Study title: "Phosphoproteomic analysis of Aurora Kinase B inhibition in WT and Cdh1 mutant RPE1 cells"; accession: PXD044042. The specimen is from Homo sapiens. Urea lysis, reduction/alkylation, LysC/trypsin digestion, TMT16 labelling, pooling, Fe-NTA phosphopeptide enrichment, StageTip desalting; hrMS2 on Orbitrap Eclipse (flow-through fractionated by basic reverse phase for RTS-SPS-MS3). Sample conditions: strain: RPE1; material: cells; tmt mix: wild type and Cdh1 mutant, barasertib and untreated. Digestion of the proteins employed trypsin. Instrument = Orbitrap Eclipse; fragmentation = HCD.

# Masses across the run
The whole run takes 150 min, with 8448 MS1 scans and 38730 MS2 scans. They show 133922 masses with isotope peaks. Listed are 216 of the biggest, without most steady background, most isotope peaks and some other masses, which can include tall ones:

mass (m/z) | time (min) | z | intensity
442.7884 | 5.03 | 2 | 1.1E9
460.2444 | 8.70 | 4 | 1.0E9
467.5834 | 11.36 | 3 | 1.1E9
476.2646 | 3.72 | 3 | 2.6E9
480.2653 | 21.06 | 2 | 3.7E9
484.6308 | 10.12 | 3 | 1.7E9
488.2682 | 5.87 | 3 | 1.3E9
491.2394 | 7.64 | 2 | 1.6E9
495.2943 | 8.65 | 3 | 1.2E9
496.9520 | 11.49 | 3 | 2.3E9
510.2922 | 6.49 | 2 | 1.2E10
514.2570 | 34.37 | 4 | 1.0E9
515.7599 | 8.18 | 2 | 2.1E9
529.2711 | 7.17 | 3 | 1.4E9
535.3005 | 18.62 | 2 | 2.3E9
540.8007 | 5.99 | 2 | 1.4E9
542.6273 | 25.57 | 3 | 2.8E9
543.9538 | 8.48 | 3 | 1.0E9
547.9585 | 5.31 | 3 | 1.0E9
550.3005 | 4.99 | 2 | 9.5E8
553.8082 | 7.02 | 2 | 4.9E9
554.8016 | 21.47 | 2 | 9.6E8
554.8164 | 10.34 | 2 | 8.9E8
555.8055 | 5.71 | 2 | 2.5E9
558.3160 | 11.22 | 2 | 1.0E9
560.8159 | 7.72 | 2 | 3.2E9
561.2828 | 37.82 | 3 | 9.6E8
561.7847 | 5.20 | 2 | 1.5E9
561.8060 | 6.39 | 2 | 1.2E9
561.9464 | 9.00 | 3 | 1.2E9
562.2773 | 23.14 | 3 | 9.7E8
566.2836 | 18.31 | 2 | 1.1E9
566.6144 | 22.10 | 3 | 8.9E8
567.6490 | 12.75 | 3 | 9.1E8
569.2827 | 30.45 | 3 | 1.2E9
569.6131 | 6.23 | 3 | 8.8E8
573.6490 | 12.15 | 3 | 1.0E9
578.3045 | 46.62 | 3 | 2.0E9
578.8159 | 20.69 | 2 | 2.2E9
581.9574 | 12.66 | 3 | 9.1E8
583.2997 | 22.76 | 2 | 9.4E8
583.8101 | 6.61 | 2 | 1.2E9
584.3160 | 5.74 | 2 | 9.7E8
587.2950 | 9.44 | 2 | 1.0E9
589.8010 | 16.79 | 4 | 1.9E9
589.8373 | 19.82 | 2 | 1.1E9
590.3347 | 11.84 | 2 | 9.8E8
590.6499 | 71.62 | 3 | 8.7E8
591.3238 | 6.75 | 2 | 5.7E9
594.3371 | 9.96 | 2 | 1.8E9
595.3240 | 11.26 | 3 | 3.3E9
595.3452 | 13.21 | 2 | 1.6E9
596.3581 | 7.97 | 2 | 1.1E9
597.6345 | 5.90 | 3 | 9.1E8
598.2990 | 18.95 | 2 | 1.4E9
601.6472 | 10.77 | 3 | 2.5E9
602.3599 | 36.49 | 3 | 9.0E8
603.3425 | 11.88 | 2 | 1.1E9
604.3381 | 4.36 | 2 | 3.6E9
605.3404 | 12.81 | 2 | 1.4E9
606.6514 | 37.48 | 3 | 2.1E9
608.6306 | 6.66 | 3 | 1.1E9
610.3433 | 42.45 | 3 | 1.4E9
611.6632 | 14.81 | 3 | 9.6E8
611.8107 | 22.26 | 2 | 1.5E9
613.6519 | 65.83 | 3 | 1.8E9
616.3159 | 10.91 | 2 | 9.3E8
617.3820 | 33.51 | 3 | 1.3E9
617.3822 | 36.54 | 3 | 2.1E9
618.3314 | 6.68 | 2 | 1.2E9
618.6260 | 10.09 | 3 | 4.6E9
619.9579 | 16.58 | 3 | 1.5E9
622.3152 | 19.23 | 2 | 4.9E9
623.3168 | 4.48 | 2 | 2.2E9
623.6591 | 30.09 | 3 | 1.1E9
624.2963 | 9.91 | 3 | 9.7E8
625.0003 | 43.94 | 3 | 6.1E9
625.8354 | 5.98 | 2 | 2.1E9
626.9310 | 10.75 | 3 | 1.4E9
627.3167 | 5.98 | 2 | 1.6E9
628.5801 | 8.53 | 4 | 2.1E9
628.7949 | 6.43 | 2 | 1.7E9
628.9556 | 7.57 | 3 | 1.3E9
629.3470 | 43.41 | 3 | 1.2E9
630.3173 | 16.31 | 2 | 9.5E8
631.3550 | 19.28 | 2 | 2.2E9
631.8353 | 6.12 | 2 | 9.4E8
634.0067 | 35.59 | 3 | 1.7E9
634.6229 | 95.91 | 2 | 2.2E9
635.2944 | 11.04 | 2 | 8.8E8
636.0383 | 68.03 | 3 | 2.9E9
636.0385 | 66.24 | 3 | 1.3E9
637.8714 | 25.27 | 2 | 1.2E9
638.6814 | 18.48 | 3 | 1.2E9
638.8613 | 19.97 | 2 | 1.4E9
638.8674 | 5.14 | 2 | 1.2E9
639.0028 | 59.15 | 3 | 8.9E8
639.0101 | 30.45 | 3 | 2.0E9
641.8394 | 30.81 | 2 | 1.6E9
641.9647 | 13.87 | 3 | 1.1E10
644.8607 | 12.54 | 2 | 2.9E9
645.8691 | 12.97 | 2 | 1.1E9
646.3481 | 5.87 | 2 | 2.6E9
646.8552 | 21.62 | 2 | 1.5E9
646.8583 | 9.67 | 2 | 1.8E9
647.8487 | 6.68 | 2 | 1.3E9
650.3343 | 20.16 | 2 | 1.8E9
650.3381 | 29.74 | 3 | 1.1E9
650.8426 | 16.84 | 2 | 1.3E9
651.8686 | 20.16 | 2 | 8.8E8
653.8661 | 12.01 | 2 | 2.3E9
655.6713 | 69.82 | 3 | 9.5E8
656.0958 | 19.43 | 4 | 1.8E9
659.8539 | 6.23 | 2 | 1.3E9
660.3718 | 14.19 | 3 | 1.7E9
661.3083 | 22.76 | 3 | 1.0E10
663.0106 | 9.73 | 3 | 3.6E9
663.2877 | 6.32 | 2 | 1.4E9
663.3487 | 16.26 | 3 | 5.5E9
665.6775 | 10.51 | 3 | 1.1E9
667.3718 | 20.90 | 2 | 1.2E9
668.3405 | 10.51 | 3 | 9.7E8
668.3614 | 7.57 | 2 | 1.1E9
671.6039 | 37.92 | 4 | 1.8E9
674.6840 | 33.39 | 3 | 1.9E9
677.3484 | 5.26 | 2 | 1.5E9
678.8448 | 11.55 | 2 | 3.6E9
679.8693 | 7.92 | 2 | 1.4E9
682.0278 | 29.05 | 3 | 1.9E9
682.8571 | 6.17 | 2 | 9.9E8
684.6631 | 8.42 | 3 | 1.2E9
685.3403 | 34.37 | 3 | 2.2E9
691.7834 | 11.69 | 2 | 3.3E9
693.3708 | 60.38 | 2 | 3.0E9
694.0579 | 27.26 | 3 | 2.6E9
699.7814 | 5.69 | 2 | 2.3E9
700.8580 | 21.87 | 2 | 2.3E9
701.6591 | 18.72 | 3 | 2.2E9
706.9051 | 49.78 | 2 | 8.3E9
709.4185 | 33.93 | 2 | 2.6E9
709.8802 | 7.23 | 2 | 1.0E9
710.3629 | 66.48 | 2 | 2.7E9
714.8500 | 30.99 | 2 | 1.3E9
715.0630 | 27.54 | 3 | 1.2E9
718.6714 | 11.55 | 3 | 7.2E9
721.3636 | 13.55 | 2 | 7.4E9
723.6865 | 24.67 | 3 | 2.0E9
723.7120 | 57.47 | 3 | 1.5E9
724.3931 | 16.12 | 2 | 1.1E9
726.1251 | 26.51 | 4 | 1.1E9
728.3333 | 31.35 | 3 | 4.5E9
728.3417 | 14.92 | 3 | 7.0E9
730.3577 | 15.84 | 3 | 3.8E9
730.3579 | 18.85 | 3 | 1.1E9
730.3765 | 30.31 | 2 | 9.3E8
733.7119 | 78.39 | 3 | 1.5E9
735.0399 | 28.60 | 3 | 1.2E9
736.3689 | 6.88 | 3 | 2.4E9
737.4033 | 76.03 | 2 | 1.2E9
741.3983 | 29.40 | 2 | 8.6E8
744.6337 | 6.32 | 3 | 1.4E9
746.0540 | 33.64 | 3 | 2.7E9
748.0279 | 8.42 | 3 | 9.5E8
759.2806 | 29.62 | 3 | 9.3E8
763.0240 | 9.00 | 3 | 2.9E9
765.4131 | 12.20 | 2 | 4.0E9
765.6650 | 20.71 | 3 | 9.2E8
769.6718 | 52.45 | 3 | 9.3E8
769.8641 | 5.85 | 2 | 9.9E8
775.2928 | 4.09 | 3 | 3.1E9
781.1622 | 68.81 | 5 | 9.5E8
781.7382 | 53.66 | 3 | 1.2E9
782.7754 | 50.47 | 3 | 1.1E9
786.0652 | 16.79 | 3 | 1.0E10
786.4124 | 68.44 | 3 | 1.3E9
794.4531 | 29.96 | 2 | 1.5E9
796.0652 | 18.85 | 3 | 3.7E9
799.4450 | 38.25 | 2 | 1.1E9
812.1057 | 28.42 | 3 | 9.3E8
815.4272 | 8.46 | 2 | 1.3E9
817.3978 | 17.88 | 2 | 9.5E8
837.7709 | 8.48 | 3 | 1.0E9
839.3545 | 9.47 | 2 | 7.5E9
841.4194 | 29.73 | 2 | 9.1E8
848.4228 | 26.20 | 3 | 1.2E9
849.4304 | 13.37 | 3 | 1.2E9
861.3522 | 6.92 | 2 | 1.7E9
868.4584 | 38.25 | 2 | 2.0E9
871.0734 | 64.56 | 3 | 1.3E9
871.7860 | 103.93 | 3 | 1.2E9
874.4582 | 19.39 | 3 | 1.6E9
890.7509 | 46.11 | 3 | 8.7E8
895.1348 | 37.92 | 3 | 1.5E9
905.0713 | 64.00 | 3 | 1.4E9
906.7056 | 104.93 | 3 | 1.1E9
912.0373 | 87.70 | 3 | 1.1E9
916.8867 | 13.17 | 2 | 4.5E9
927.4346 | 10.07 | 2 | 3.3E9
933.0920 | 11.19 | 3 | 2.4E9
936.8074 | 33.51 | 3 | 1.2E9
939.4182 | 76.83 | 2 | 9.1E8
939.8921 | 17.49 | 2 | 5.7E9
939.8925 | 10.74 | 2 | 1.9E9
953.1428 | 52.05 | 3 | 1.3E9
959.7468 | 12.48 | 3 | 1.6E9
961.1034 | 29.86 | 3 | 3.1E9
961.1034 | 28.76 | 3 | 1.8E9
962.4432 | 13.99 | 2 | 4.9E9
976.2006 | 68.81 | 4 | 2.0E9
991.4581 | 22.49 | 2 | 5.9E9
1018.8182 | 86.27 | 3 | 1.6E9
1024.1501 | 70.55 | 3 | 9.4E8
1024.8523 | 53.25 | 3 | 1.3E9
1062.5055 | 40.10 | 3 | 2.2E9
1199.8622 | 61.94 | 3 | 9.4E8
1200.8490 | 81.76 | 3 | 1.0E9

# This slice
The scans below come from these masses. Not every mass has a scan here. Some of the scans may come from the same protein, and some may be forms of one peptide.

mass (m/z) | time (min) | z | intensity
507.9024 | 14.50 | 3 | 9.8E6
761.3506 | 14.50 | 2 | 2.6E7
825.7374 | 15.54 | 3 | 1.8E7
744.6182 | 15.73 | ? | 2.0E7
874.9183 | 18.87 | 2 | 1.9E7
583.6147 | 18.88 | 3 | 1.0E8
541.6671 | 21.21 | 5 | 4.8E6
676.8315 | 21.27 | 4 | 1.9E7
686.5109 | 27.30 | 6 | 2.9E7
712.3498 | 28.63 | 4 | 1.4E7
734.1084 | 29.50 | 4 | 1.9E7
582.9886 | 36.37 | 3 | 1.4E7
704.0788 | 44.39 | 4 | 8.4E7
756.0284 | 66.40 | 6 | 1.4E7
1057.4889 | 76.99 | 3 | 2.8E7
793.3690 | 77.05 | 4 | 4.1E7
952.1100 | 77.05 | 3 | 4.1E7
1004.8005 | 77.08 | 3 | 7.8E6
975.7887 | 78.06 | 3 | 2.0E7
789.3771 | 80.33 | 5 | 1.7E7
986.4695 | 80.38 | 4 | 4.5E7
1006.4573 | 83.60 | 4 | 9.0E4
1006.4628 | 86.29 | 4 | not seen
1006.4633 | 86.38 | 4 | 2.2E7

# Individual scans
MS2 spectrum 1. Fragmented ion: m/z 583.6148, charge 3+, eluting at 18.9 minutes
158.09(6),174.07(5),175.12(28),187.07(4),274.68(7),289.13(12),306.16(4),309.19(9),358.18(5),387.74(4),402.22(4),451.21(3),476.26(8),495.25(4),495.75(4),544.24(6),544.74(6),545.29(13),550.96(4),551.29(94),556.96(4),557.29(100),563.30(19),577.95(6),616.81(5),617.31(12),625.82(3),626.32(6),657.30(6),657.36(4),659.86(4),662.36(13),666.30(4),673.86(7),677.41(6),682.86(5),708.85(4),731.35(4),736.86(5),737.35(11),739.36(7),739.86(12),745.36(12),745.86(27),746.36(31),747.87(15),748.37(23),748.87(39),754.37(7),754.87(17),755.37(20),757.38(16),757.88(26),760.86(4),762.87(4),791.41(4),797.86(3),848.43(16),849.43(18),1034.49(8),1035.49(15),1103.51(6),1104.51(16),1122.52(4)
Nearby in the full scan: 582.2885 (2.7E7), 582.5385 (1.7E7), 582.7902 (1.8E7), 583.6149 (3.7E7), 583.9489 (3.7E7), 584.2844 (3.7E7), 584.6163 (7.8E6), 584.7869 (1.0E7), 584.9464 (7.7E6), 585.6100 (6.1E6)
Annotated peaks:
175.12: y1+
306.16: y2+
476.26: y4+
563.30: y5+
662.36: y6+
791.41: y7+
848.43: y8+
1034.49: y10+
274.68: b2++
358.18: b3++
451.21: b5++
544.24: b7++
158.09: y1-NH3+
289.13: y2-NH3+
402.22: y3-NH3+
545.29: y5-H2O+
1103.51: y11-H3PO4+
309.19: b3-H3PO4++
495.25: b7-H3PO4++
616.81: b10-H3PO4++
550.96: precursor-H3PO4+++
495.75: b7-H3PO4++ isotope
544.74: b7++ isotope
Best match: (+304.21)-SRS(+79.97)GEGEVSGLMR
Chance of being right: 95%
Protein: Transcription intermediary factor 1-beta (TRIM28, Q13263)

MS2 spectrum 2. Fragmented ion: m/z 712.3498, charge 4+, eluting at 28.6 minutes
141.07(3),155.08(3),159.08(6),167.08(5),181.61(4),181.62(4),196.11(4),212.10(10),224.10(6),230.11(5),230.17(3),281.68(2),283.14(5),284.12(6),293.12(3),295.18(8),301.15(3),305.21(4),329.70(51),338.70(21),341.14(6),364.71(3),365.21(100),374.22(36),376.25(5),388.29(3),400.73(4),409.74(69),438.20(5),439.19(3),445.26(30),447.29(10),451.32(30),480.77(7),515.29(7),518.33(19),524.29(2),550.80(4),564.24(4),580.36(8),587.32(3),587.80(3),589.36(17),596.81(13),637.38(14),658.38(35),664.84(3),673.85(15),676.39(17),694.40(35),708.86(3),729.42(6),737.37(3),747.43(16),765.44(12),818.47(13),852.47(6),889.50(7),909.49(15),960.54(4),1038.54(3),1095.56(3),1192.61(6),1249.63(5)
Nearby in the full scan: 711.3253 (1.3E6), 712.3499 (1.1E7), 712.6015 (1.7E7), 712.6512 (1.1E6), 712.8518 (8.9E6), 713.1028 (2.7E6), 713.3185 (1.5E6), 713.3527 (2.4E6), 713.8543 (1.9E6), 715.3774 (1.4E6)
Annotated peaks:
451.32: y1+
580.36: y2+
637.38: y3+
694.40: y4+
765.44: y5+
852.47: y6+
909.49: y7+
1038.54: y8+
1095.56: y9+
1192.61: y10+
596.81: y10++
1249.63: y11+
673.85: y12++
376.25: b1+
447.29: b2+
518.33: b3+
589.36: b4+
676.39: b5+
747.43: b6+
818.47: b7+
889.50: b8+
960.54: b9+
281.68: y2-H2O++
338.70: y4-H2O++
374.22: y5-H2O++
587.80: y10-H2O++
664.84: y12-H2O++
658.38: b5-H2O+
729.42: b6-H2O+
141.07: int. AS-H2O
155.08: int. PG
159.08: int. AS
212.10: int. GPG
230.11: int. AAS
284.12: int. PGE
301.15: int. AAAS
341.14: int. GPGE
438.20: int. PGPGE
305.21: intact tag
Best match: (+304.21)-AAAASAAAAS(+79.97)AASGSPGPGEGSAGGEK(+304.21)
Chance of being right: 75%
Alternative assignments: (+304.21)-AAAASAAAASAASGS(+79.97)PGPGEGSAGGEK(+304.21) (15%); (+304.21)-AAAASAAAASAAS(+79.97)GSPGPGEGSAGGEK(+304.21) (5%)
The doubt is over which residue is modified.
Protein: Transcription intermediary factor 1-beta (TRIM28, Q13263)

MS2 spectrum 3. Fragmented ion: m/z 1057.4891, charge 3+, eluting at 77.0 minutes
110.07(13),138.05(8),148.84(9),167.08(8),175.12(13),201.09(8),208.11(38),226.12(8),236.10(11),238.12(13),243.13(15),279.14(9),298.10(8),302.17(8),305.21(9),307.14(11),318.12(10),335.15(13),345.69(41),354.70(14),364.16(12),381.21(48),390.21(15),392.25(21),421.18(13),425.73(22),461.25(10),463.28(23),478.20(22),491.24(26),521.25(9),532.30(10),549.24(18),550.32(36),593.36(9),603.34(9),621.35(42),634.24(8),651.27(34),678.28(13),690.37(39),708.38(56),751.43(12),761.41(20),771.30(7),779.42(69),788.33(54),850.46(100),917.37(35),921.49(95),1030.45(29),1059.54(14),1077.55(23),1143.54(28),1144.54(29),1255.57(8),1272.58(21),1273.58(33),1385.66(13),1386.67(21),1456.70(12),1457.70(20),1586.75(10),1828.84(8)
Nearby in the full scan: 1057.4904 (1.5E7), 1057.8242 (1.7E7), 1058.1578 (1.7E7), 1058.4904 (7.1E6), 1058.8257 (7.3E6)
Annotated peaks:
175.12: y1+
335.15: y2+
491.24: y4+
651.27: y5+
788.33: y6+
917.37: y7+
1030.45: y8+
1143.54: y9+
1385.66: y11+
1456.70: y12+
392.25: b1+
463.28: b2+
550.32: b3+
621.35: b4+
708.38: b5+
779.42: b6+
850.46: b7+
921.49: b8+
1272.58: b11+
318.12: y2-NH3+
634.24: y5-NH3+
771.30: y6-NH3+
532.30: b3-H2O+
603.34: b4-H2O+
690.37: b5-H2O+
761.41: b6-H2O+
1077.55: b10-H3PO4+
593.36: a4+
751.43: a6+
201.09: int. AE
226.12: int. PAG
243.13: int. LE
298.10: int. HC(+57.02)
110.07: H immonium
305.21: intact tag
1144.54: y9+ isotope
1273.58: b11+ isotope
1386.67: y11+ isotope
1457.70: y12+ isotope
Best match: (+304.21)-SASASAAASS(+79.97)PAGGGAEALELLEHC(+57.02)GVC(+57.02)R
Chance of being right: 85%
Alternative assignments: (+304.21)-SASASAAAS(+79.97)SPAGGGAEALELLEHC(+57.02)GVC(+57.02)R (15%)
The doubt is over which residue is modified.
Protein: Transcription intermediary factor 1-beta (TRIM28, Q13263)

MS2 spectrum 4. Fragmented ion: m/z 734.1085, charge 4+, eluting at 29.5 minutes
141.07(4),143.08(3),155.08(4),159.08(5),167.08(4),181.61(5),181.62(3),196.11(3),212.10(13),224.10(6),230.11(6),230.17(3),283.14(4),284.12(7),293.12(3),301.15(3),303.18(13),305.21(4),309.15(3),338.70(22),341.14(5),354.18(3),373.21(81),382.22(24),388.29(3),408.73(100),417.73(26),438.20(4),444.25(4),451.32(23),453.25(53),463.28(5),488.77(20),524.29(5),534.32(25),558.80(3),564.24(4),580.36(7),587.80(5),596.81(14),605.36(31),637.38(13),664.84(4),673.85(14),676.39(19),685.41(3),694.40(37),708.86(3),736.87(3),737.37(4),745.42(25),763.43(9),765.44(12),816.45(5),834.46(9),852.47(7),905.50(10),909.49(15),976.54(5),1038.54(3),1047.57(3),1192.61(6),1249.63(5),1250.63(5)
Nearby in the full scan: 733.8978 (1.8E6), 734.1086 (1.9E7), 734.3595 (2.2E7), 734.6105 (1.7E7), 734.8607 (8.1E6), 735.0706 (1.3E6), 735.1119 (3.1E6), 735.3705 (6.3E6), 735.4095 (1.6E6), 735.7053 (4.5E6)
Annotated peaks:
451.32: y1+
580.36: y2+
637.38: y3+
694.40: y4+
765.44: y5+
852.47: y6+
909.49: y7+
1038.54: y8+
1192.61: y10+
596.81: y10++
1249.63: y11+
673.85: y12++
463.28: b2+
534.32: b3+
605.36: b4+
676.39: b5+
763.43: b6+
834.46: b7+
905.50: b8+
976.54: b9+
1047.57: b10+
338.70: y4-H2O++
417.73: y6-H2O++
587.80: y10-H2O++
664.84: y12-H2O++
736.87: y14-H3PO4++
745.42: b6-H2O+
816.45: b7-H2O+
141.07: int. AS-H2O
143.08: int. AA
155.08: int. PG
159.08: int. AS
212.10: int. GPG
230.11: int. AAS
284.12: int. PGE
301.15: int. AAAS
309.15: int. PGPG
341.14: int. GPGE
438.20: int. PGPGE
305.21: intact tag
737.37: y14-H3PO4++ isotope
1250.63: y11+ isotope
Best match: (+304.21)-SAAAASAAAASAASGS(+79.97)PGPGEGSAGGEK(+304.21)
Chance of being right: 50%
Alternative assignments: (+304.21)-SAAAASAAAAS(+79.97)AASGSPGPGEGSAGGEK(+304.21) (40%); (+304.21)-SAAAASAAAASAAS(+79.97)GSPGPGEGSAGGEK(+304.21) (5%)
The doubt is over which residue is modified.
Protein: Transcription intermediary factor 1-beta (TRIM28, Q13263)

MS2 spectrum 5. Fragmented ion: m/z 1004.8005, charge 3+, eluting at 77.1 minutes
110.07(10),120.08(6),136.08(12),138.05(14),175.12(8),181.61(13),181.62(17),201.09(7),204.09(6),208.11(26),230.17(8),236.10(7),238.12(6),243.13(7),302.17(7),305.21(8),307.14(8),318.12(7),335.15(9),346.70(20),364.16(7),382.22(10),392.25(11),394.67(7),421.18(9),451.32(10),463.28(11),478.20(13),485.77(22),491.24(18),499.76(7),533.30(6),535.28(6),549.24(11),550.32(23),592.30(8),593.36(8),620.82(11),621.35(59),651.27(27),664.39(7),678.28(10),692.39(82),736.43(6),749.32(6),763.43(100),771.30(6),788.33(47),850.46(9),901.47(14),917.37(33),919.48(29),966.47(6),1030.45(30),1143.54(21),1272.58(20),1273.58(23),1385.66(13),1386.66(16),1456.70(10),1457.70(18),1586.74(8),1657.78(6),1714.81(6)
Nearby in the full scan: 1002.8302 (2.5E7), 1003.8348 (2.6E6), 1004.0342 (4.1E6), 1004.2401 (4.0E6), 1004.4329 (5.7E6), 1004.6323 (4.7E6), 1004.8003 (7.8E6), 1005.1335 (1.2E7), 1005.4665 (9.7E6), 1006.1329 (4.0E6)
Compared with scan 3, the neutral mass is about 158.07 Da lighter. Shared peaks include that scan's y4+, y5+, y6+, y7+, y8+, y9+, y11+ and y12+. Shifted by that mass: scan 3's b7+ to 692.39 (b5+ here), b8+ to 763.43 (b6+ here).
Annotated peaks:
175.12: y1+
335.15: y2+
491.24: y4+
651.27: y5+
788.33: y6+
394.67: y6++
917.37: y7+
1030.45: y8+
1143.54: y9+
1272.58: y10+
1385.66: y11+
1456.70: y12+
392.25: b1+
463.28: b2+
550.32: b3+
621.35: b4+
692.39: b5+
763.43: b6+
850.46: b7+
318.12: y2-NH3+
771.30: y6-NH3+
919.48: b8-H3PO4+
593.36: a4+
664.39: a5+
201.09: int. AE
243.13: int. LE
110.07: H immonium
305.21: intact tag
1273.58: y10+ isotope
1386.66: y11+ isotope
Best match: (+304.21)-SASAAASS(+79.97)PAGGGAEALELLEHC(+57.02)GVC(+57.02)R
Chance of being right: 99%
Protein: Transcription intermediary factor 1-beta (TRIM28, Q13263)

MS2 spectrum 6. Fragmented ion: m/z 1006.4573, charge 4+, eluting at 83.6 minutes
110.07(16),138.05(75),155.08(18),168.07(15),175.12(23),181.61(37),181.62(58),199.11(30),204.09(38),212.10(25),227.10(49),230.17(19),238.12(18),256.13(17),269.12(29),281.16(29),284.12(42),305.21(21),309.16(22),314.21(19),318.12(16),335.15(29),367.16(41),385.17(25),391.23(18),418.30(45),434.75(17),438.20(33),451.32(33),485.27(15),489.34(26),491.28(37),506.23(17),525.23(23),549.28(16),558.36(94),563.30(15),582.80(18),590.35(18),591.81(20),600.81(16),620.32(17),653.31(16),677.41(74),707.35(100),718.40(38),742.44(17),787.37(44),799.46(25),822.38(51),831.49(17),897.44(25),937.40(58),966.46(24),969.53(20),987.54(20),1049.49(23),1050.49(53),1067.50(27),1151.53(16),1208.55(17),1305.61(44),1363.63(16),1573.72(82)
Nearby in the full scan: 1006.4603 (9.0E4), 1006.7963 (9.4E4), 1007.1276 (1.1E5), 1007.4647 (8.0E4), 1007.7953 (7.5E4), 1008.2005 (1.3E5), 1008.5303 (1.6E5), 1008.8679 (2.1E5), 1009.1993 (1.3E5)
Annotated peaks:
175.12: y1+
335.15: y2+
549.28: y4+
620.32: y5+
707.35: y6+
822.38: y7+
937.40: y8+
1050.49: y9+
1151.53: y10+
1208.55: y11+
1305.61: y12+
653.31: y12++
1573.72: y16+
787.37: y16++
418.30: b1+
489.34: b2+
897.44: b6+
318.12: y2-NH3+
558.36: b3-H3PO4+
742.44: b5-H3PO4+
799.46: b6-H3PO4+
966.46: b7-H2O+
987.54: b8-H3PO4+
1067.50: b8-H2O+
155.08: int. PG
199.11: int. PE-CO
212.10: int. PGG
227.10: int. PE
238.12: int. SAP-H2O
256.13: int. SAP
269.12: int. PGGG
284.12: int. PEG
385.17: int. PEGT
305.21: intact tag
Best match: (+304.21)-LAS(+79.97)PSGSTSS(+79.97)GLEVVAPEGTSAPGGGPGTLDDSATIC(+57.02)R
Chance of being right: 35%
Alternative assignments: (+304.21)-LAS(+79.97)PSGSTS(+79.97)SGLEVVAPEGTSAPGGGPGTLDDSATIC(+57.02)R (20%); (+304.21)-LAS(+79.97)PSGS(+79.97)TSSGLEVVAPEGTSAPGGGPGTLDDSATIC(+57.02)R (15%); (+304.21)-LAS(+79.97)PSGSTSSGLEVVAPEGTS(+79.97)APGGGPGTLDDSATIC(+57.02)R (5%); another sequence or form (25%)
The doubt is over which residue is modified.
Protein: Transcription intermediary factor 1-beta (TRIM28, Q13263), if the peptide is right

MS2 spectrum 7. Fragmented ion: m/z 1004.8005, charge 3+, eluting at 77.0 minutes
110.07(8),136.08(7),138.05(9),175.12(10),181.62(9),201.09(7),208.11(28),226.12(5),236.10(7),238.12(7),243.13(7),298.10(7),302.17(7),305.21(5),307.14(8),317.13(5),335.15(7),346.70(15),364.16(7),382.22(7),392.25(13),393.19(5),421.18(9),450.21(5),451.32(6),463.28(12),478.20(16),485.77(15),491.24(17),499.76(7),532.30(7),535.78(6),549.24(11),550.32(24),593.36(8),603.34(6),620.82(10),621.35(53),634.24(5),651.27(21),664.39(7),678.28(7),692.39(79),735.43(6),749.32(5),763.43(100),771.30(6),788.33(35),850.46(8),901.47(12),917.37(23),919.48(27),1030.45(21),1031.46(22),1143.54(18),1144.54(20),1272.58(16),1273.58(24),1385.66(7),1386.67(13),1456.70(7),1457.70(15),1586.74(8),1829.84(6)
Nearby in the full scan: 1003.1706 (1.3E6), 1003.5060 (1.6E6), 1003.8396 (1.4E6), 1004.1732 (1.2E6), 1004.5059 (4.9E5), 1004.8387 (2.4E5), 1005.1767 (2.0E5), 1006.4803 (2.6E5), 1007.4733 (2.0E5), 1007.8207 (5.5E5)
Same precursor as scan 5 and at about the same time. The peaks in common include scan 5's y5+, y6+, y7+, y8+, y9+, y10+, y11+ and y12+.
Annotated peaks:
175.12: y1+
335.15: y2+
491.24: y4+
651.27: y5+
788.33: y6+
917.37: y7+
1030.45: y8+
1143.54: y9+
1272.58: y10+
1385.66: y11+
1456.70: y12+
392.25: b1+
463.28: b2+
550.32: b3+
621.35: b4+
692.39: b5+
763.43: b6+
850.46: b7+
634.24: y5-NH3+
771.30: y6-NH3+
532.30: b3-H2O+
603.34: b4-H2O+
919.48: b8-H3PO4+
593.36: a4+
664.39: a5+
735.43: a6+
201.09: int. AE
226.12: int. PAG
243.13: int. LE
298.10: int. HC(+57.02)
317.13: int. C(+57.02)GV
110.07: H immonium
305.21: intact tag
1031.46: y8+ isotope
1144.54: y9+ isotope
1273.58: y10+ isotope
Best match: (+304.21)-SASAAASS(+79.97)PAGGGAEALELLEHC(+57.02)GVC(+57.02)R
Chance of being right: 99%
Protein: Transcription intermediary factor 1-beta (TRIM28, Q13263)

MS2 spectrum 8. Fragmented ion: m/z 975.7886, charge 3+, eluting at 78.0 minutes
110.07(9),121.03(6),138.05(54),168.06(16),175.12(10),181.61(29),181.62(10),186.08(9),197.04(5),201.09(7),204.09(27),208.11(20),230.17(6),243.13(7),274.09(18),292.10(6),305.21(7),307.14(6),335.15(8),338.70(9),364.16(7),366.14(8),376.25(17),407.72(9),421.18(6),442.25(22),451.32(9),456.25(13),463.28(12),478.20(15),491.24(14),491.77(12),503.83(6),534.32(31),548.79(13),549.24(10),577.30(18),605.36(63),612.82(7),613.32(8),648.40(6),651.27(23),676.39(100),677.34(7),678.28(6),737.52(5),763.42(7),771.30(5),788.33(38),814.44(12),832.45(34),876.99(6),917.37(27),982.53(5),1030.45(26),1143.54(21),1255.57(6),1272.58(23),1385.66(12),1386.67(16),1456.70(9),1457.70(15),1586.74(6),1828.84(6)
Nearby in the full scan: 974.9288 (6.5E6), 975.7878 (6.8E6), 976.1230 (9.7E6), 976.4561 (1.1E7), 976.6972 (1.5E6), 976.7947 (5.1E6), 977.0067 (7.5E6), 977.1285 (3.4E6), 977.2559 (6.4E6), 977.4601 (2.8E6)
Relative to scan 5, this peptide measures about 87.04 Da lighter. Recurring here: scan 5's y5+, y6+, y7+, y8+, y9+, y10+, y11+ and y12+. Moved by the same mass: scan 5's b2+ to 376.25 (b1+ here), b3+ to 463.28 (b2+ here), b4+ to 534.32 (b3+ here), b5+ to 605.36 (b4+ here), b6+ to 676.39 (b5+ here).
Annotated peaks:
175.12: y1+
335.15: y2+
491.24: y4+
651.27: y5+
788.33: y6+
917.37: y7+
1030.45: y8+
1143.54: y9+
1272.58: y10+
1385.66: y11+
1456.70: y12+
376.25: b1+
463.28: b2+
534.32: b3+
605.36: b4+
676.39: b5+
763.42: b6+
771.30: y6-NH3+
832.45: b7-H3PO4+
648.40: a5+
201.09: int. AE
243.13: int. LE
110.07: H immonium
305.21: intact tag
1386.67: y11+ isotope
1457.70: y12+ isotope
Best match: (+304.21)-ASAAASS(+79.97)PAGGGAEALELLEHC(+57.02)GVC(+57.02)R
Chance of being right: 99%
Protein: Transcription intermediary factor 1-beta (TRIM28, Q13263)

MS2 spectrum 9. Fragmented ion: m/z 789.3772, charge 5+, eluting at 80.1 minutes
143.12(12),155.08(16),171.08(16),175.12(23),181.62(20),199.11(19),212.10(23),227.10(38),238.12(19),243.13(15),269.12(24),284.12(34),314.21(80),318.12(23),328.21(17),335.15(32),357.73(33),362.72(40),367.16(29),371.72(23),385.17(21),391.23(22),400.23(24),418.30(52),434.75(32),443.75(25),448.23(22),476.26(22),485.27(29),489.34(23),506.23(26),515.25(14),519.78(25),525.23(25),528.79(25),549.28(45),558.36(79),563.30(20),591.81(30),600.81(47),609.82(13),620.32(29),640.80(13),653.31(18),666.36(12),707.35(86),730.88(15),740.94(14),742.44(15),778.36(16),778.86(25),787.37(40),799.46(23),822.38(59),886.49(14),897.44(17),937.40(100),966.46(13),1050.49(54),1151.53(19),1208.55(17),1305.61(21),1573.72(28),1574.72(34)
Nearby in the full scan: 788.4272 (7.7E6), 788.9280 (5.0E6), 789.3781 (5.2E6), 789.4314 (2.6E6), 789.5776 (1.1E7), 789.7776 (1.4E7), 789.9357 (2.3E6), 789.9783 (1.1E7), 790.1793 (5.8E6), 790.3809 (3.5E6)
Annotated peaks:
175.12: y1+
335.15: y2+
448.23: y3+
549.28: y4+
620.32: y5+
707.35: y6+
822.38: y7+
937.40: y8+
1050.49: y9+
1151.53: y10+
1208.55: y11+
1305.61: y12+
653.31: y12++
1573.72: y16+
787.37: y16++
418.30: b1+
489.34: b2+
897.44: b6+
318.12: y2-NH3+
778.36: y16-H2O++
558.36: b3-H3PO4+
742.44: b5-H3PO4+
799.46: b6-H3PO4+
886.49: b7-H3PO4+
966.46: b7-H2O+
155.08: int. PG
199.11: int. PE-CO
212.10: int. PGG
227.10: int. PE
243.13: int. LE
269.12: int. PGGG
284.12: int. PEG
385.17: int. PEGT
778.86: y16-H2O++ isotope
1574.72: y16+ isotope
Best match: (+304.21)-LAS(+79.97)PSGSTSSGLEVVAPEGTSAPGGGPGTLDDSATIC(+57.02)R
Chance of being right: 99%
Protein: Transcription intermediary factor 1-beta (TRIM28, Q13263)

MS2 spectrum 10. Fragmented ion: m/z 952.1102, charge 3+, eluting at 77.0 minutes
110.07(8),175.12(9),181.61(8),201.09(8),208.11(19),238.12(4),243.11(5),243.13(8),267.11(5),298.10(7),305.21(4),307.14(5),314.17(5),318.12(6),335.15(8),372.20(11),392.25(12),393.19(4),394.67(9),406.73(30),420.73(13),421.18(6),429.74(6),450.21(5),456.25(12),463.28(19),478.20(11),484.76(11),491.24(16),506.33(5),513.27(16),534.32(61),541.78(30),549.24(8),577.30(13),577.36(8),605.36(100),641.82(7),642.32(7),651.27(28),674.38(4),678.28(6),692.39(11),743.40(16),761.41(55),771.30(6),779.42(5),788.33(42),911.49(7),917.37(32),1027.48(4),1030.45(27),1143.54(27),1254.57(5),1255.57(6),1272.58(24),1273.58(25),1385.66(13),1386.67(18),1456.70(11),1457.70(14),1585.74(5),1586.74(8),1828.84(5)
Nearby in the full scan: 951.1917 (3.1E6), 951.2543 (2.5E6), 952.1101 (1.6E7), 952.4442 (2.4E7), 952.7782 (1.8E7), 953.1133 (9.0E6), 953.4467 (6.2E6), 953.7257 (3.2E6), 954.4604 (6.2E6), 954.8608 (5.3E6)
Compared with scan 8, the neutral mass is about 71.04 Da lighter. The peaks in common include scan 8's y5+, y6+, y7+, y8+, y9+, y10+, y11+ and y12+. Moved by the same mass: that scan's b2+ to 392.25 (b1+ here), b3+ to 463.28 (b2+ here), b4+ to 534.32 (b3+ here), b5+ to 605.36 (b4+ here), b6+ to 692.39 (b5+ here).
Annotated peaks:
175.12: y1+
335.15: y2+
491.24: y4+
651.27: y5+
788.33: y6+
394.67: y6++
917.37: y7+
1030.45: y8+
1143.54: y9+
1272.58: y10+
1385.66: y11+
1456.70: y12+
1585.74: y13+
392.25: b1+
463.28: b2+
534.32: b3+
605.36: b4+
692.39: b5+
1027.48: b8+
318.12: y2-NH3+
771.30: y6-NH3+
1254.57: y10-H2O+
674.38: b5-H2O+
761.41: b6-H3PO4+
506.33: a3+
577.36: a4+
201.09: int. AE
243.11: int. AGGG
243.13: int. LE
267.11: int. EH
298.10: int. HC(+57.02)
314.17: int. EAL
110.07: H immonium
305.21: intact tag
1255.57: y10-H2O+ isotope
1273.58: y10+ isotope
1386.67: y11+ isotope
1457.70: y12+ isotope
1586.74: y13+ isotope
Best match: (+304.21)-SAAASS(+79.97)PAGGGAEALELLEHC(+57.02)GVC(+57.02)R
Chance of being right: 98%
Protein: Transcription intermediary factor 1-beta (TRIM28, Q13263)

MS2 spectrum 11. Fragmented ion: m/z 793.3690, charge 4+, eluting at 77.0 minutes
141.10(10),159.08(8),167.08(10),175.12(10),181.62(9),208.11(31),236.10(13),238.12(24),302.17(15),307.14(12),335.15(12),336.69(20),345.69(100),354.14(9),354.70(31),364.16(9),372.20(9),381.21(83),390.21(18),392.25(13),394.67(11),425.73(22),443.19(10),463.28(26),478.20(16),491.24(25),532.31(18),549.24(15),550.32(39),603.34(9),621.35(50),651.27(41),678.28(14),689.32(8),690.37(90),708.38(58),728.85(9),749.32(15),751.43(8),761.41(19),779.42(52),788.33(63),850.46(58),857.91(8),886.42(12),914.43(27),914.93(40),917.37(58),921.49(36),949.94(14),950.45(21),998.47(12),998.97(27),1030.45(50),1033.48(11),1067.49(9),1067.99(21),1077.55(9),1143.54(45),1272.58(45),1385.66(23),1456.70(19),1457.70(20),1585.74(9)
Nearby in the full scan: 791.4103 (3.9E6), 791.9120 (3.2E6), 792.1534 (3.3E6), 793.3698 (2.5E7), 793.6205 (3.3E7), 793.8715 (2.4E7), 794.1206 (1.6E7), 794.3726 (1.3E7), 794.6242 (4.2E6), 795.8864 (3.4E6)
Same neutral mass as scan 3, at another charge and at about the same time. Shared peaks include scan 3's y4+, y5+, y6+, y7+, y8+, y9+, y11+ and y12+.
Annotated peaks:
175.12: y1+
335.15: y2+
491.24: y4+
651.27: y5+
788.33: y6+
394.67: y6++
917.37: y7+
1030.45: y8+
1143.54: y9+
1385.66: y11+
1456.70: y12+
728.85: y12++
914.43: y17++
949.94: y18++
998.47: y19++
392.25: b1+
463.28: b2+
550.32: b3+
621.35: b4+
708.38: b5+
779.42: b6+
850.46: b7+
921.49: b8+
1272.58: b11+
532.31: b3-H2O+
603.34: b4-H2O+
690.37: b5-H2O+
761.41: b6-H2O+
1077.55: b10-H3PO4+
751.43: a6+
159.08: int. AS
914.93: y17++ isotope
950.45: y18++ isotope
998.97: y19++ isotope
1457.70: y12+ isotope
Best match: (+304.21)-SASASAAASS(+79.97)PAGGGAEALELLEHC(+57.02)GVC(+57.02)R
Chance of being right: 85%
Alternative assignments: (+304.21)-SASASAAAS(+79.97)SPAGGGAEALELLEHC(+57.02)GVC(+57.02)R (10%)
The doubt is over which residue is modified.
Protein: Transcription intermediary factor 1-beta (TRIM28, Q13263)

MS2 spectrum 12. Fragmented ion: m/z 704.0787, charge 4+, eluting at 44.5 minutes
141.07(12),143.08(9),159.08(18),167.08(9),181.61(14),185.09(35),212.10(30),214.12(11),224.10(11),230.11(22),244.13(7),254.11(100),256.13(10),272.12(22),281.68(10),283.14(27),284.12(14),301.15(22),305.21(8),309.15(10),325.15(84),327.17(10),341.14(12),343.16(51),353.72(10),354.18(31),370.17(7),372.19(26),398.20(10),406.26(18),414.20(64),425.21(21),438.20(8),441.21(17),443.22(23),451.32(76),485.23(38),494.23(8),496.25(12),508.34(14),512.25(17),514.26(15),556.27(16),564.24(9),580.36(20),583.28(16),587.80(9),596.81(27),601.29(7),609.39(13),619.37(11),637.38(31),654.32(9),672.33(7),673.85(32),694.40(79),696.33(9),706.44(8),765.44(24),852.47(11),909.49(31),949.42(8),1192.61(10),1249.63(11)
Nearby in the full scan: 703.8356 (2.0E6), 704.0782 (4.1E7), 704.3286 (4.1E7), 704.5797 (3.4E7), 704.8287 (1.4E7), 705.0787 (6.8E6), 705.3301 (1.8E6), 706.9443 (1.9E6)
Annotated peaks:
451.32: y1+
580.36: y2+
637.38: y3+
694.40: y4+
765.44: y5+
852.47: y6+
909.49: y7+
1192.61: y10+
596.81: y10++
1249.63: y11+
673.85: y12++
185.09: b2+
272.12: b3+
343.16: b4+
414.20: b5+
485.23: b6+
556.27: b7+
281.68: y2-H2O++
619.37: y3-H2O+
587.80: y10-H2O++
167.08: b2-H2O+
254.11: b3-H2O+
325.15: b4-H2O+
696.33: b9-H2O+
244.13: a3+
141.07: int. AS-H2O
143.08: int. AA
159.08: int. AS
212.10: int. GPG
214.12: int. AAA
230.11: int. ASA
284.12: int. PGE
301.15: int. ASAA
309.15: int. PGPG
341.14: int. GPGE
438.20: int. PGPGE
305.21: intact tag
Best match: (+42.01)-AASAAAASAAAASAASGS(+79.97)PGPGEGSAGGEK(+304.21)
Chance of being right: 45%
Alternative assignments: (+42.01)-AASAAAAS(+79.97)AAAASAASGSPGPGEGSAGGEK(+304.21) (20%); (+42.01)-AASAAAASAAAAS(+79.97)AASGSPGPGEGSAGGEK(+304.21) (20%); (+42.01)-AASAAAASAAAASAAS(+79.97)GSPGPGEGSAGGEK(+304.21) (15%)
The doubt is over which residue is modified.
Protein: Transcription intermediary factor 1-beta (TRIM28, Q13263)

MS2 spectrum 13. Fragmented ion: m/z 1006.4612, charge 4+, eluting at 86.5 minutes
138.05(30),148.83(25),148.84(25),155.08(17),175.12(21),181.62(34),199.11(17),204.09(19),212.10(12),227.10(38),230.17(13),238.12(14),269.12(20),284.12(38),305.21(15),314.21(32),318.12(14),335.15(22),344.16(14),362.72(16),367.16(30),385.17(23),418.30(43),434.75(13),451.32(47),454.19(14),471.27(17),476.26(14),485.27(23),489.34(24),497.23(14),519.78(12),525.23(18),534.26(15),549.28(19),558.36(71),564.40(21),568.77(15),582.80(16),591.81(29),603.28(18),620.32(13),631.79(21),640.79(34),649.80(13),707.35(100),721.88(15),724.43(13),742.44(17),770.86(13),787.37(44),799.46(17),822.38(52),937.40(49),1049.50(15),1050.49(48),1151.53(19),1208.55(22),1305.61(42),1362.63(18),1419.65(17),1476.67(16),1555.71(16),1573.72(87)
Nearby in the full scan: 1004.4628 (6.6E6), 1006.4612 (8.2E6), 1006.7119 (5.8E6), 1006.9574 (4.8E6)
Relative to scan 9, this peptide measures about 79.97 Da heavier. Shared peaks include scan 9's y7+, y8+, y9+, y10+, y11+, y12+, y16+ and y16++.
Annotated peaks:
175.12: y1+
335.15: y2+
549.28: y4+
620.32: y5+
707.35: y6+
822.38: y7+
937.40: y8+
1050.49: y9+
1151.53: y10+
1208.55: y11+
1305.61: y12+
1362.63: y13+
1419.65: y14+
1476.67: y15+
1573.72: y16+
787.37: y16++
418.30: b1+
489.34: b2+
318.12: y2-NH3+
1555.71: y16-H2O+
558.36: b3-H3PO4+
742.44: b5-H3PO4+
799.46: b6-H3PO4+
155.08: int. PG
199.11: int. PE-CO
212.10: int. PGG
227.10: int. PE
269.12: int. PGGG
284.12: int. PEG
385.17: int. PEGT
305.21: intact tag
Best match: (+304.21)-LAS(+79.97)PSGS(+79.97)TSSGLEVVAPEGTSAPGGGPGTLDDSATIC(+57.02)R
Chance of being right: 60%
Alternative assignments: (+304.21)-LAS(+79.97)PSGST(+79.97)SSGLEVVAPEGTSAPGGGPGTLDDSATIC(+57.02)R (20%); (+304.21)-LAS(+79.97)PSGSTS(+79.97)SGLEVVAPEGTSAPGGGPGTLDDSATIC(+57.02)R (10%); (+304.21)-LAS(+79.97)PSGSTSS(+79.97)GLEVVAPEGTSAPGGGPGTLDDSATIC(+57.02)R (5%)
The doubt is over which residue is modified.
Protein: Transcription intermediary factor 1-beta (TRIM28, Q13263)

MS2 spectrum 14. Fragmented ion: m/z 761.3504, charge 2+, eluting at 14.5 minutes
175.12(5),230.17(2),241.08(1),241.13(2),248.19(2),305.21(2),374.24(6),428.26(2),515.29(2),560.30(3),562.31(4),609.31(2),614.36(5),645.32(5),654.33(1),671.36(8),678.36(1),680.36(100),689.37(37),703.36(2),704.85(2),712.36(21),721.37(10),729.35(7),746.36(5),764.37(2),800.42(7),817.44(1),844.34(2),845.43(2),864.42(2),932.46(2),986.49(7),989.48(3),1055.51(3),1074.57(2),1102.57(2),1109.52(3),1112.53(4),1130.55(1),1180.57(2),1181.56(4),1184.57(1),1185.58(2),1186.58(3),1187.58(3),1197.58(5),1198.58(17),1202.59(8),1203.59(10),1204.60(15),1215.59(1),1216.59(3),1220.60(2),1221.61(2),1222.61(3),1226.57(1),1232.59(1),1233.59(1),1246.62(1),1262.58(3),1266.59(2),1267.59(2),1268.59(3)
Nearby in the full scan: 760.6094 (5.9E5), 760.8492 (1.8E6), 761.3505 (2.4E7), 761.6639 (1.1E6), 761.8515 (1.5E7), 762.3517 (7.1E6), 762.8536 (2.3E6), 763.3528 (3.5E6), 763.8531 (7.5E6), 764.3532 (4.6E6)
Annotated peaks:
175.12: y1+
678.36: y6+
864.42: y8+
844.34: b5+
428.26: y4-CH4SO+
515.29: y5-CH4SO+
614.36: y6-CH4SO+
800.42: y8-CH4SO+
986.49: y10-CH4SO+
560.30: b3-H3PO4+
746.36: b5-H3PO4+
845.43: b6-H3PO4+
932.46: b7-H3PO4+
989.48: b8-H3PO4+
1102.57: b9-H3PO4+
712.36: precursor-H3PO4++
729.35: precursor-CH4SO++
305.21: intact tag
Best match: (+304.21)-S(+79.97)GEGEVSGLM(+15.99)R
Chance of being right: 90%
Protein: Transcription intermediary factor 1-beta (TRIM28, Q13263)

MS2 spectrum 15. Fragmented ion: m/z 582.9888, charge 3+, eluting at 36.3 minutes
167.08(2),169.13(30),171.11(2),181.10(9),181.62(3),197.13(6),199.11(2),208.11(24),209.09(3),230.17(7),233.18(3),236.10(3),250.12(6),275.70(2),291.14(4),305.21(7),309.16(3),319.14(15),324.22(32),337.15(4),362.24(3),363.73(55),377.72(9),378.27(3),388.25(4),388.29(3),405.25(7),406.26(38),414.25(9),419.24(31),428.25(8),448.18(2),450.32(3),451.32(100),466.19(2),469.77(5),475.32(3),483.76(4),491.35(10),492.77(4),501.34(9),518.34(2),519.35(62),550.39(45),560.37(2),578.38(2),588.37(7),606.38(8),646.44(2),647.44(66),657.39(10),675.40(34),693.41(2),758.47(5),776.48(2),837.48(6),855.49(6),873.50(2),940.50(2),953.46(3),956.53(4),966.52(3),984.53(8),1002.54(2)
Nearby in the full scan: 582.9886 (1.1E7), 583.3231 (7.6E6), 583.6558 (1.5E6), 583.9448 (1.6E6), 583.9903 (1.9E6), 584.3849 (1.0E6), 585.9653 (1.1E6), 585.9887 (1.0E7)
Annotated peaks:
451.32: y1+
550.39: y2+
275.70: y2++
647.44: y3+
324.22: y3++
776.48: y4+
406.26: b1+
519.35: b2+
606.38: b3+
758.47: y4-H2O+
501.34: b2-H2O+
588.37: b3-H2O+
675.40: b4-H3PO4+
873.50: b6-H3PO4+
953.46: b6-H2O+
1002.54: b7-H3PO4+
378.27: a1+
491.35: a2+
578.38: a3+
169.13: int. PV-CO
171.11: int. PT-CO
181.10: int. PT-H2O
197.13: int. PV
199.11: int. PT
305.21: intact tag
Best match: (+304.21)-TLSS(+79.97)PTEPVK(+304.21)
Chance of being right: 80%
Alternative assignments: (+304.21)-TLSSPT(+79.97)EPVK(+304.21) (20%)
The doubt is over which residue is modified.
Protein: Proteasome subunit beta type-10 (PSMB10, P40306)

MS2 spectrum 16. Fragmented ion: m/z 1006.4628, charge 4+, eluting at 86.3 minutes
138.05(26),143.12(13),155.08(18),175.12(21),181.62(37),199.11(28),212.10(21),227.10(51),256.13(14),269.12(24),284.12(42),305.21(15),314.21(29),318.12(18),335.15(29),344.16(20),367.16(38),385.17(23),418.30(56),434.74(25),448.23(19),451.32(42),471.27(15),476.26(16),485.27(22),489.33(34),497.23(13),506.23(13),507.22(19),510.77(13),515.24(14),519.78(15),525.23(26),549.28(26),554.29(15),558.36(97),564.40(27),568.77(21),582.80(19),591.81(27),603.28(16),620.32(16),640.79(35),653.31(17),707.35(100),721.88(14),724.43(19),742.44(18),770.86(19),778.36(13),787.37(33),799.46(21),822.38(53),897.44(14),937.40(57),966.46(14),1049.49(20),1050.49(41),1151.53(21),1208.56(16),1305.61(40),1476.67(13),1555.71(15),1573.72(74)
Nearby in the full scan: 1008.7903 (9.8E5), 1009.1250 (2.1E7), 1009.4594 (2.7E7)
Against scan 9, the neutral mass is about 79.97 Da heavier. Shared peaks include that scan's y8+, y9+, y10+, y11+, y12+, y12++, y16+ and y16++.
Annotated peaks:
175.12: y1+
335.15: y2+
448.23: y3+
549.28: y4+
620.32: y5+
707.35: y6+
822.38: y7+
937.40: y8+
1050.49: y9+
1151.53: y10+
1208.56: y11+
1305.61: y12+
653.31: y12++
1476.67: y15+
1573.72: y16+
787.37: y16++
418.30: b1+
489.33: b2+
897.44: b6+
318.12: y2-NH3+
1555.71: y16-H2O+
778.36: y16-H2O++
558.36: b3-H3PO4+
742.44: b5-H3PO4+
799.46: b6-H3PO4+
966.46: b7-H3PO4+
155.08: int. PG
199.11: int. PE-CO
212.10: int. PGG
227.10: int. PE
256.13: int. SAP
269.12: int. PGGG
284.12: int. PEG
385.17: int. PEGT
305.21: intact tag
Best match: (+304.21)-LAS(+79.97)PSGS(+79.97)TSSGLEVVAPEGTSAPGGGPGTLDDSATIC(+57.02)R
Chance of being right: 55%
Alternative assignments: (+304.21)-LAS(+79.97)PSGSTSS(+79.97)GLEVVAPEGTSAPGGGPGTLDDSATIC(+57.02)R (15%); (+304.21)-LAS(+79.97)PSGSTS(+79.97)SGLEVVAPEGTSAPGGGPGTLDDSATIC(+57.02)R (15%); (+304.21)-LAS(+79.97)PSGST(+79.97)SSGLEVVAPEGTSAPGGGPGTLDDSATIC(+57.02)R (10%)
The doubt is over which residue is modified.
Protein: Transcription intermediary factor 1-beta (TRIM28, Q13263)

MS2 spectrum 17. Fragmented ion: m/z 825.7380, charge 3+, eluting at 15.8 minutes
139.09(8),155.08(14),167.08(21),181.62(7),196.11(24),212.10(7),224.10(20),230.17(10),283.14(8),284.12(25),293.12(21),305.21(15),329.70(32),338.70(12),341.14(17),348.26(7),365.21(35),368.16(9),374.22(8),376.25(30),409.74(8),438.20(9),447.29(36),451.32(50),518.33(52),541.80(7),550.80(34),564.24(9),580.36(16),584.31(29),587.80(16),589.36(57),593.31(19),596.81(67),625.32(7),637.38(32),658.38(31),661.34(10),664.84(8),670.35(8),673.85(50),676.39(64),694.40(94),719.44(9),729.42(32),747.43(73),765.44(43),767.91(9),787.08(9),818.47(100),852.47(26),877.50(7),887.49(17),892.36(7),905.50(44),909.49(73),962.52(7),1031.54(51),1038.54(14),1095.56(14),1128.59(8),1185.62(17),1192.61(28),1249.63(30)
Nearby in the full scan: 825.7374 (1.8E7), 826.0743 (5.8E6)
Annotated peaks:
451.32: y1+
580.36: y2+
637.38: y3+
694.40: y4+
765.44: y5+
852.47: y6+
909.49: y7+
1038.54: y8+
1095.56: y9+
1192.61: y10+
596.81: y10++
1249.63: y11+
625.32: y11++
673.85: y12++
376.25: b1+
447.29: b2+
518.33: b3+
589.36: b4+
676.39: b5+
747.43: b6+
818.47: b7+
905.50: b8+
962.52: b9+
338.70: y4-H2O++
374.22: y5-H2O++
587.80: y10-H2O++
664.84: y12-H2O++
658.38: b5-H2O+
729.42: b6-H2O+
887.49: b8-H2O+
1031.54: b10-H3PO4+
1128.59: b11-H3PO4+
1185.62: b12-H3PO4+
348.26: a1+
719.44: a6+
877.50: a8+
155.08: int. PG
212.10: int. GPG
284.12: int. PGE
341.14: int. GPGE
438.20: int. PGPGE
305.21: intact tag
Best match: (+304.21)-AAAASAASGS(+79.97)PGPGEGSAGGEK(+304.21)
Chance of being right: 99%
Protein: Transcription intermediary factor 1-beta (TRIM28, Q13263)

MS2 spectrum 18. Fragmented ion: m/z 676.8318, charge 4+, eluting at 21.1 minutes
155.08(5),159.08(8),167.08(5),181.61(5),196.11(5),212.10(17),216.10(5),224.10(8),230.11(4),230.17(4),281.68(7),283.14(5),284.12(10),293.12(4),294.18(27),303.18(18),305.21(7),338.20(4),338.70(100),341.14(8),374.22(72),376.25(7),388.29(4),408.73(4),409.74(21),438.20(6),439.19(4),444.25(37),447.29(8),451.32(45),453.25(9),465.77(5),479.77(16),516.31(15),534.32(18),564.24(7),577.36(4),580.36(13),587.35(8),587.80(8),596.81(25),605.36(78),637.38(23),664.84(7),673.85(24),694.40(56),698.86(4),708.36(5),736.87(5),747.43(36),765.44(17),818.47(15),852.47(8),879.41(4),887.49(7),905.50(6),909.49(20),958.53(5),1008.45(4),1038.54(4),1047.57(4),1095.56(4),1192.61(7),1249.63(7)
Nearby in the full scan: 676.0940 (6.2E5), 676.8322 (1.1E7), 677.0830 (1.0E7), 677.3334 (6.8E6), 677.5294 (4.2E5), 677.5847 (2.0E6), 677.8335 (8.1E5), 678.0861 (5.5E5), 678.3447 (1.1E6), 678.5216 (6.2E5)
Against scan 17, the neutral mass is about 229.11 Da heavier. The peaks in common include that scan's y6+, y7+, y8+, y9+, y10+, y10++, y11+ and y12++. Shifted by that mass: scan 17's b3+ to 747.43 (b6+ here), b4+ to 818.47 (b7+ here), b5+ to 905.50 (b8+ here), b7+ to 1047.57 (b10+ here).
Annotated peaks:
451.32: y1+
580.36: y2+
637.38: y3+
694.40: y4+
765.44: y5+
852.47: y6+
909.49: y7+
1038.54: y8+
1095.56: y9+
1192.61: y10+
596.81: y10++
1249.63: y11+
673.85: y12++
376.25: b1+
447.29: b2+
534.32: b3+
605.36: b4+
747.43: b6+
818.47: b7+
905.50: b8+
1047.57: b10+
281.68: y2-H2O++
338.70: y4-H2O++
374.22: y5-H2O++
587.80: y10-H2O++
664.84: y12-H2O++
708.36: y13-H3PO4++
736.87: y14-H3PO4++
516.31: b3-H2O+
587.35: b4-H2O+
887.49: b8-H2O+
958.53: b9-H2O+
577.36: a4+
155.08: int. PG
159.08: int. AS
212.10: int. GPG
216.10: int. ASG
230.11: int. ASA
284.12: int. PGE
341.14: int. GPGE
438.20: int. PGPGE
305.21: intact tag
Best match: (+304.21)-AASAAAASAASGS(+79.97)PGPGEGSAGGEK(+304.21)
Chance of being right: 95%
Protein: Transcription intermediary factor 1-beta (TRIM28, Q13263)

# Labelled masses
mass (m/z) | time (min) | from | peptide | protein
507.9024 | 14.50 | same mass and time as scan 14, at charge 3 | (+304.21)-S(+79.97)GEGEVSGLM(+15.99)R | TRIM28
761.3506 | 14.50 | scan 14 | (+304.21)-S(+79.97)GEGEVSGLM(+15.99)R | TRIM28
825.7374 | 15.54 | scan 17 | (+304.21)-AAAASAASGS(+79.97)PGPGEGSAGGEK(+304.21) | TRIM28
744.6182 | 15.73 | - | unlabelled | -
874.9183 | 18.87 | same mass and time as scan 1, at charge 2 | (+304.21)-SRS(+79.97)GEGEVSGLMR | TRIM28
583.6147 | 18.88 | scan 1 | (+304.21)-SRS(+79.97)GEGEVSGLMR | TRIM28
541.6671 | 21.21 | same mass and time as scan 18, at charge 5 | (+304.21)-AASAAAASAASGS(+79.97)PGPGEGSAGGEK(+304.21) | TRIM28
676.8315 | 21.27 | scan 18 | (+304.21)-AASAAAASAASGS(+79.97)PGPGEGSAGGEK(+304.21) | TRIM28
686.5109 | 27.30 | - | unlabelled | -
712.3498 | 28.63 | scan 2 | (+304.21)-AAAASAAAAS(+79.97)AASGSPGPGEGSAGGEK(+304.21) (site uncertain) | TRIM28
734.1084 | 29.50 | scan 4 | (+304.21)-SAAAASAAAASAASGS(+79.97)PGPGEGSAGGEK(+304.21) (site uncertain) | TRIM28
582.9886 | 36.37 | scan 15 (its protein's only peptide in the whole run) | (+304.21)-TLSS(+79.97)PTEPVK(+304.21) (site uncertain) | PSMB10 (rests on one peptide)
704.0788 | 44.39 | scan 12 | (+42.01)-AASAAAASAAAASAASGS(+79.97)PGPGEGSAGGEK(+304.21) (site uncertain) | TRIM28
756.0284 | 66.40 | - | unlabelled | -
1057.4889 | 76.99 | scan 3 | (+304.21)-SASASAAASS(+79.97)PAGGGAEALELLEHC(+57.02)GVC(+57.02)R (site uncertain) | TRIM28
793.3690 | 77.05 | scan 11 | (+304.21)-SASASAAASS(+79.97)PAGGGAEALELLEHC(+57.02)GVC(+57.02)R (site uncertain) | TRIM28
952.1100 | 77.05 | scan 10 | (+304.21)-SAAASS(+79.97)PAGGGAEALELLEHC(+57.02)GVC(+57.02)R | TRIM28
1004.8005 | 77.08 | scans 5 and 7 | (+304.21)-SASAAASS(+79.97)PAGGGAEALELLEHC(+57.02)GVC(+57.02)R | TRIM28
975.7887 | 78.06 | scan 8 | (+304.21)-ASAAASS(+79.97)PAGGGAEALELLEHC(+57.02)GVC(+57.02)R | TRIM28
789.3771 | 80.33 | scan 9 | (+304.21)-LAS(+79.97)PSGSTSSGLEVVAPEGTSAPGGGPGTLDDSATIC(+57.02)R | TRIM28
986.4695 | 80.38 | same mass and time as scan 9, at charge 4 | (+304.21)-LAS(+79.97)PSGSTSSGLEVVAPEGTSAPGGGPGTLDDSATIC(+57.02)R | TRIM28
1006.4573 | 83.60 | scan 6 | (+304.21)-LAS(+79.97)PSGSTSS(+79.97)GLEVVAPEGTSAPGGGPGTLDDSATIC(+57.02)R (only a guess) | TRIM28, if the peptide is right
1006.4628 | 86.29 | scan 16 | (+304.21)-LAS(+79.97)PSGS(+79.97)TSSGLEVVAPEGTSAPGGGPGTLDDSATIC(+57.02)R (site uncertain) | TRIM28
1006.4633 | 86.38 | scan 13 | (+304.21)-LAS(+79.97)PSGS(+79.97)TSSGLEVVAPEGTSAPGGGPGTLDDSATIC(+57.02)R (site uncertain) | TRIM28

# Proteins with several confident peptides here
- Scans 1, 2, 3, 4, 5, 7, 8, 9, 10, 11, 12, 13, 14, 16, 17 and 18: 12 peptides of Transcription intermediary factor 1-beta (TRIM28, Q13263). These scans cover residues 2-31, 41-69, 471-483 and 592-629 of its 835 residues. Scan 6 may belong here too.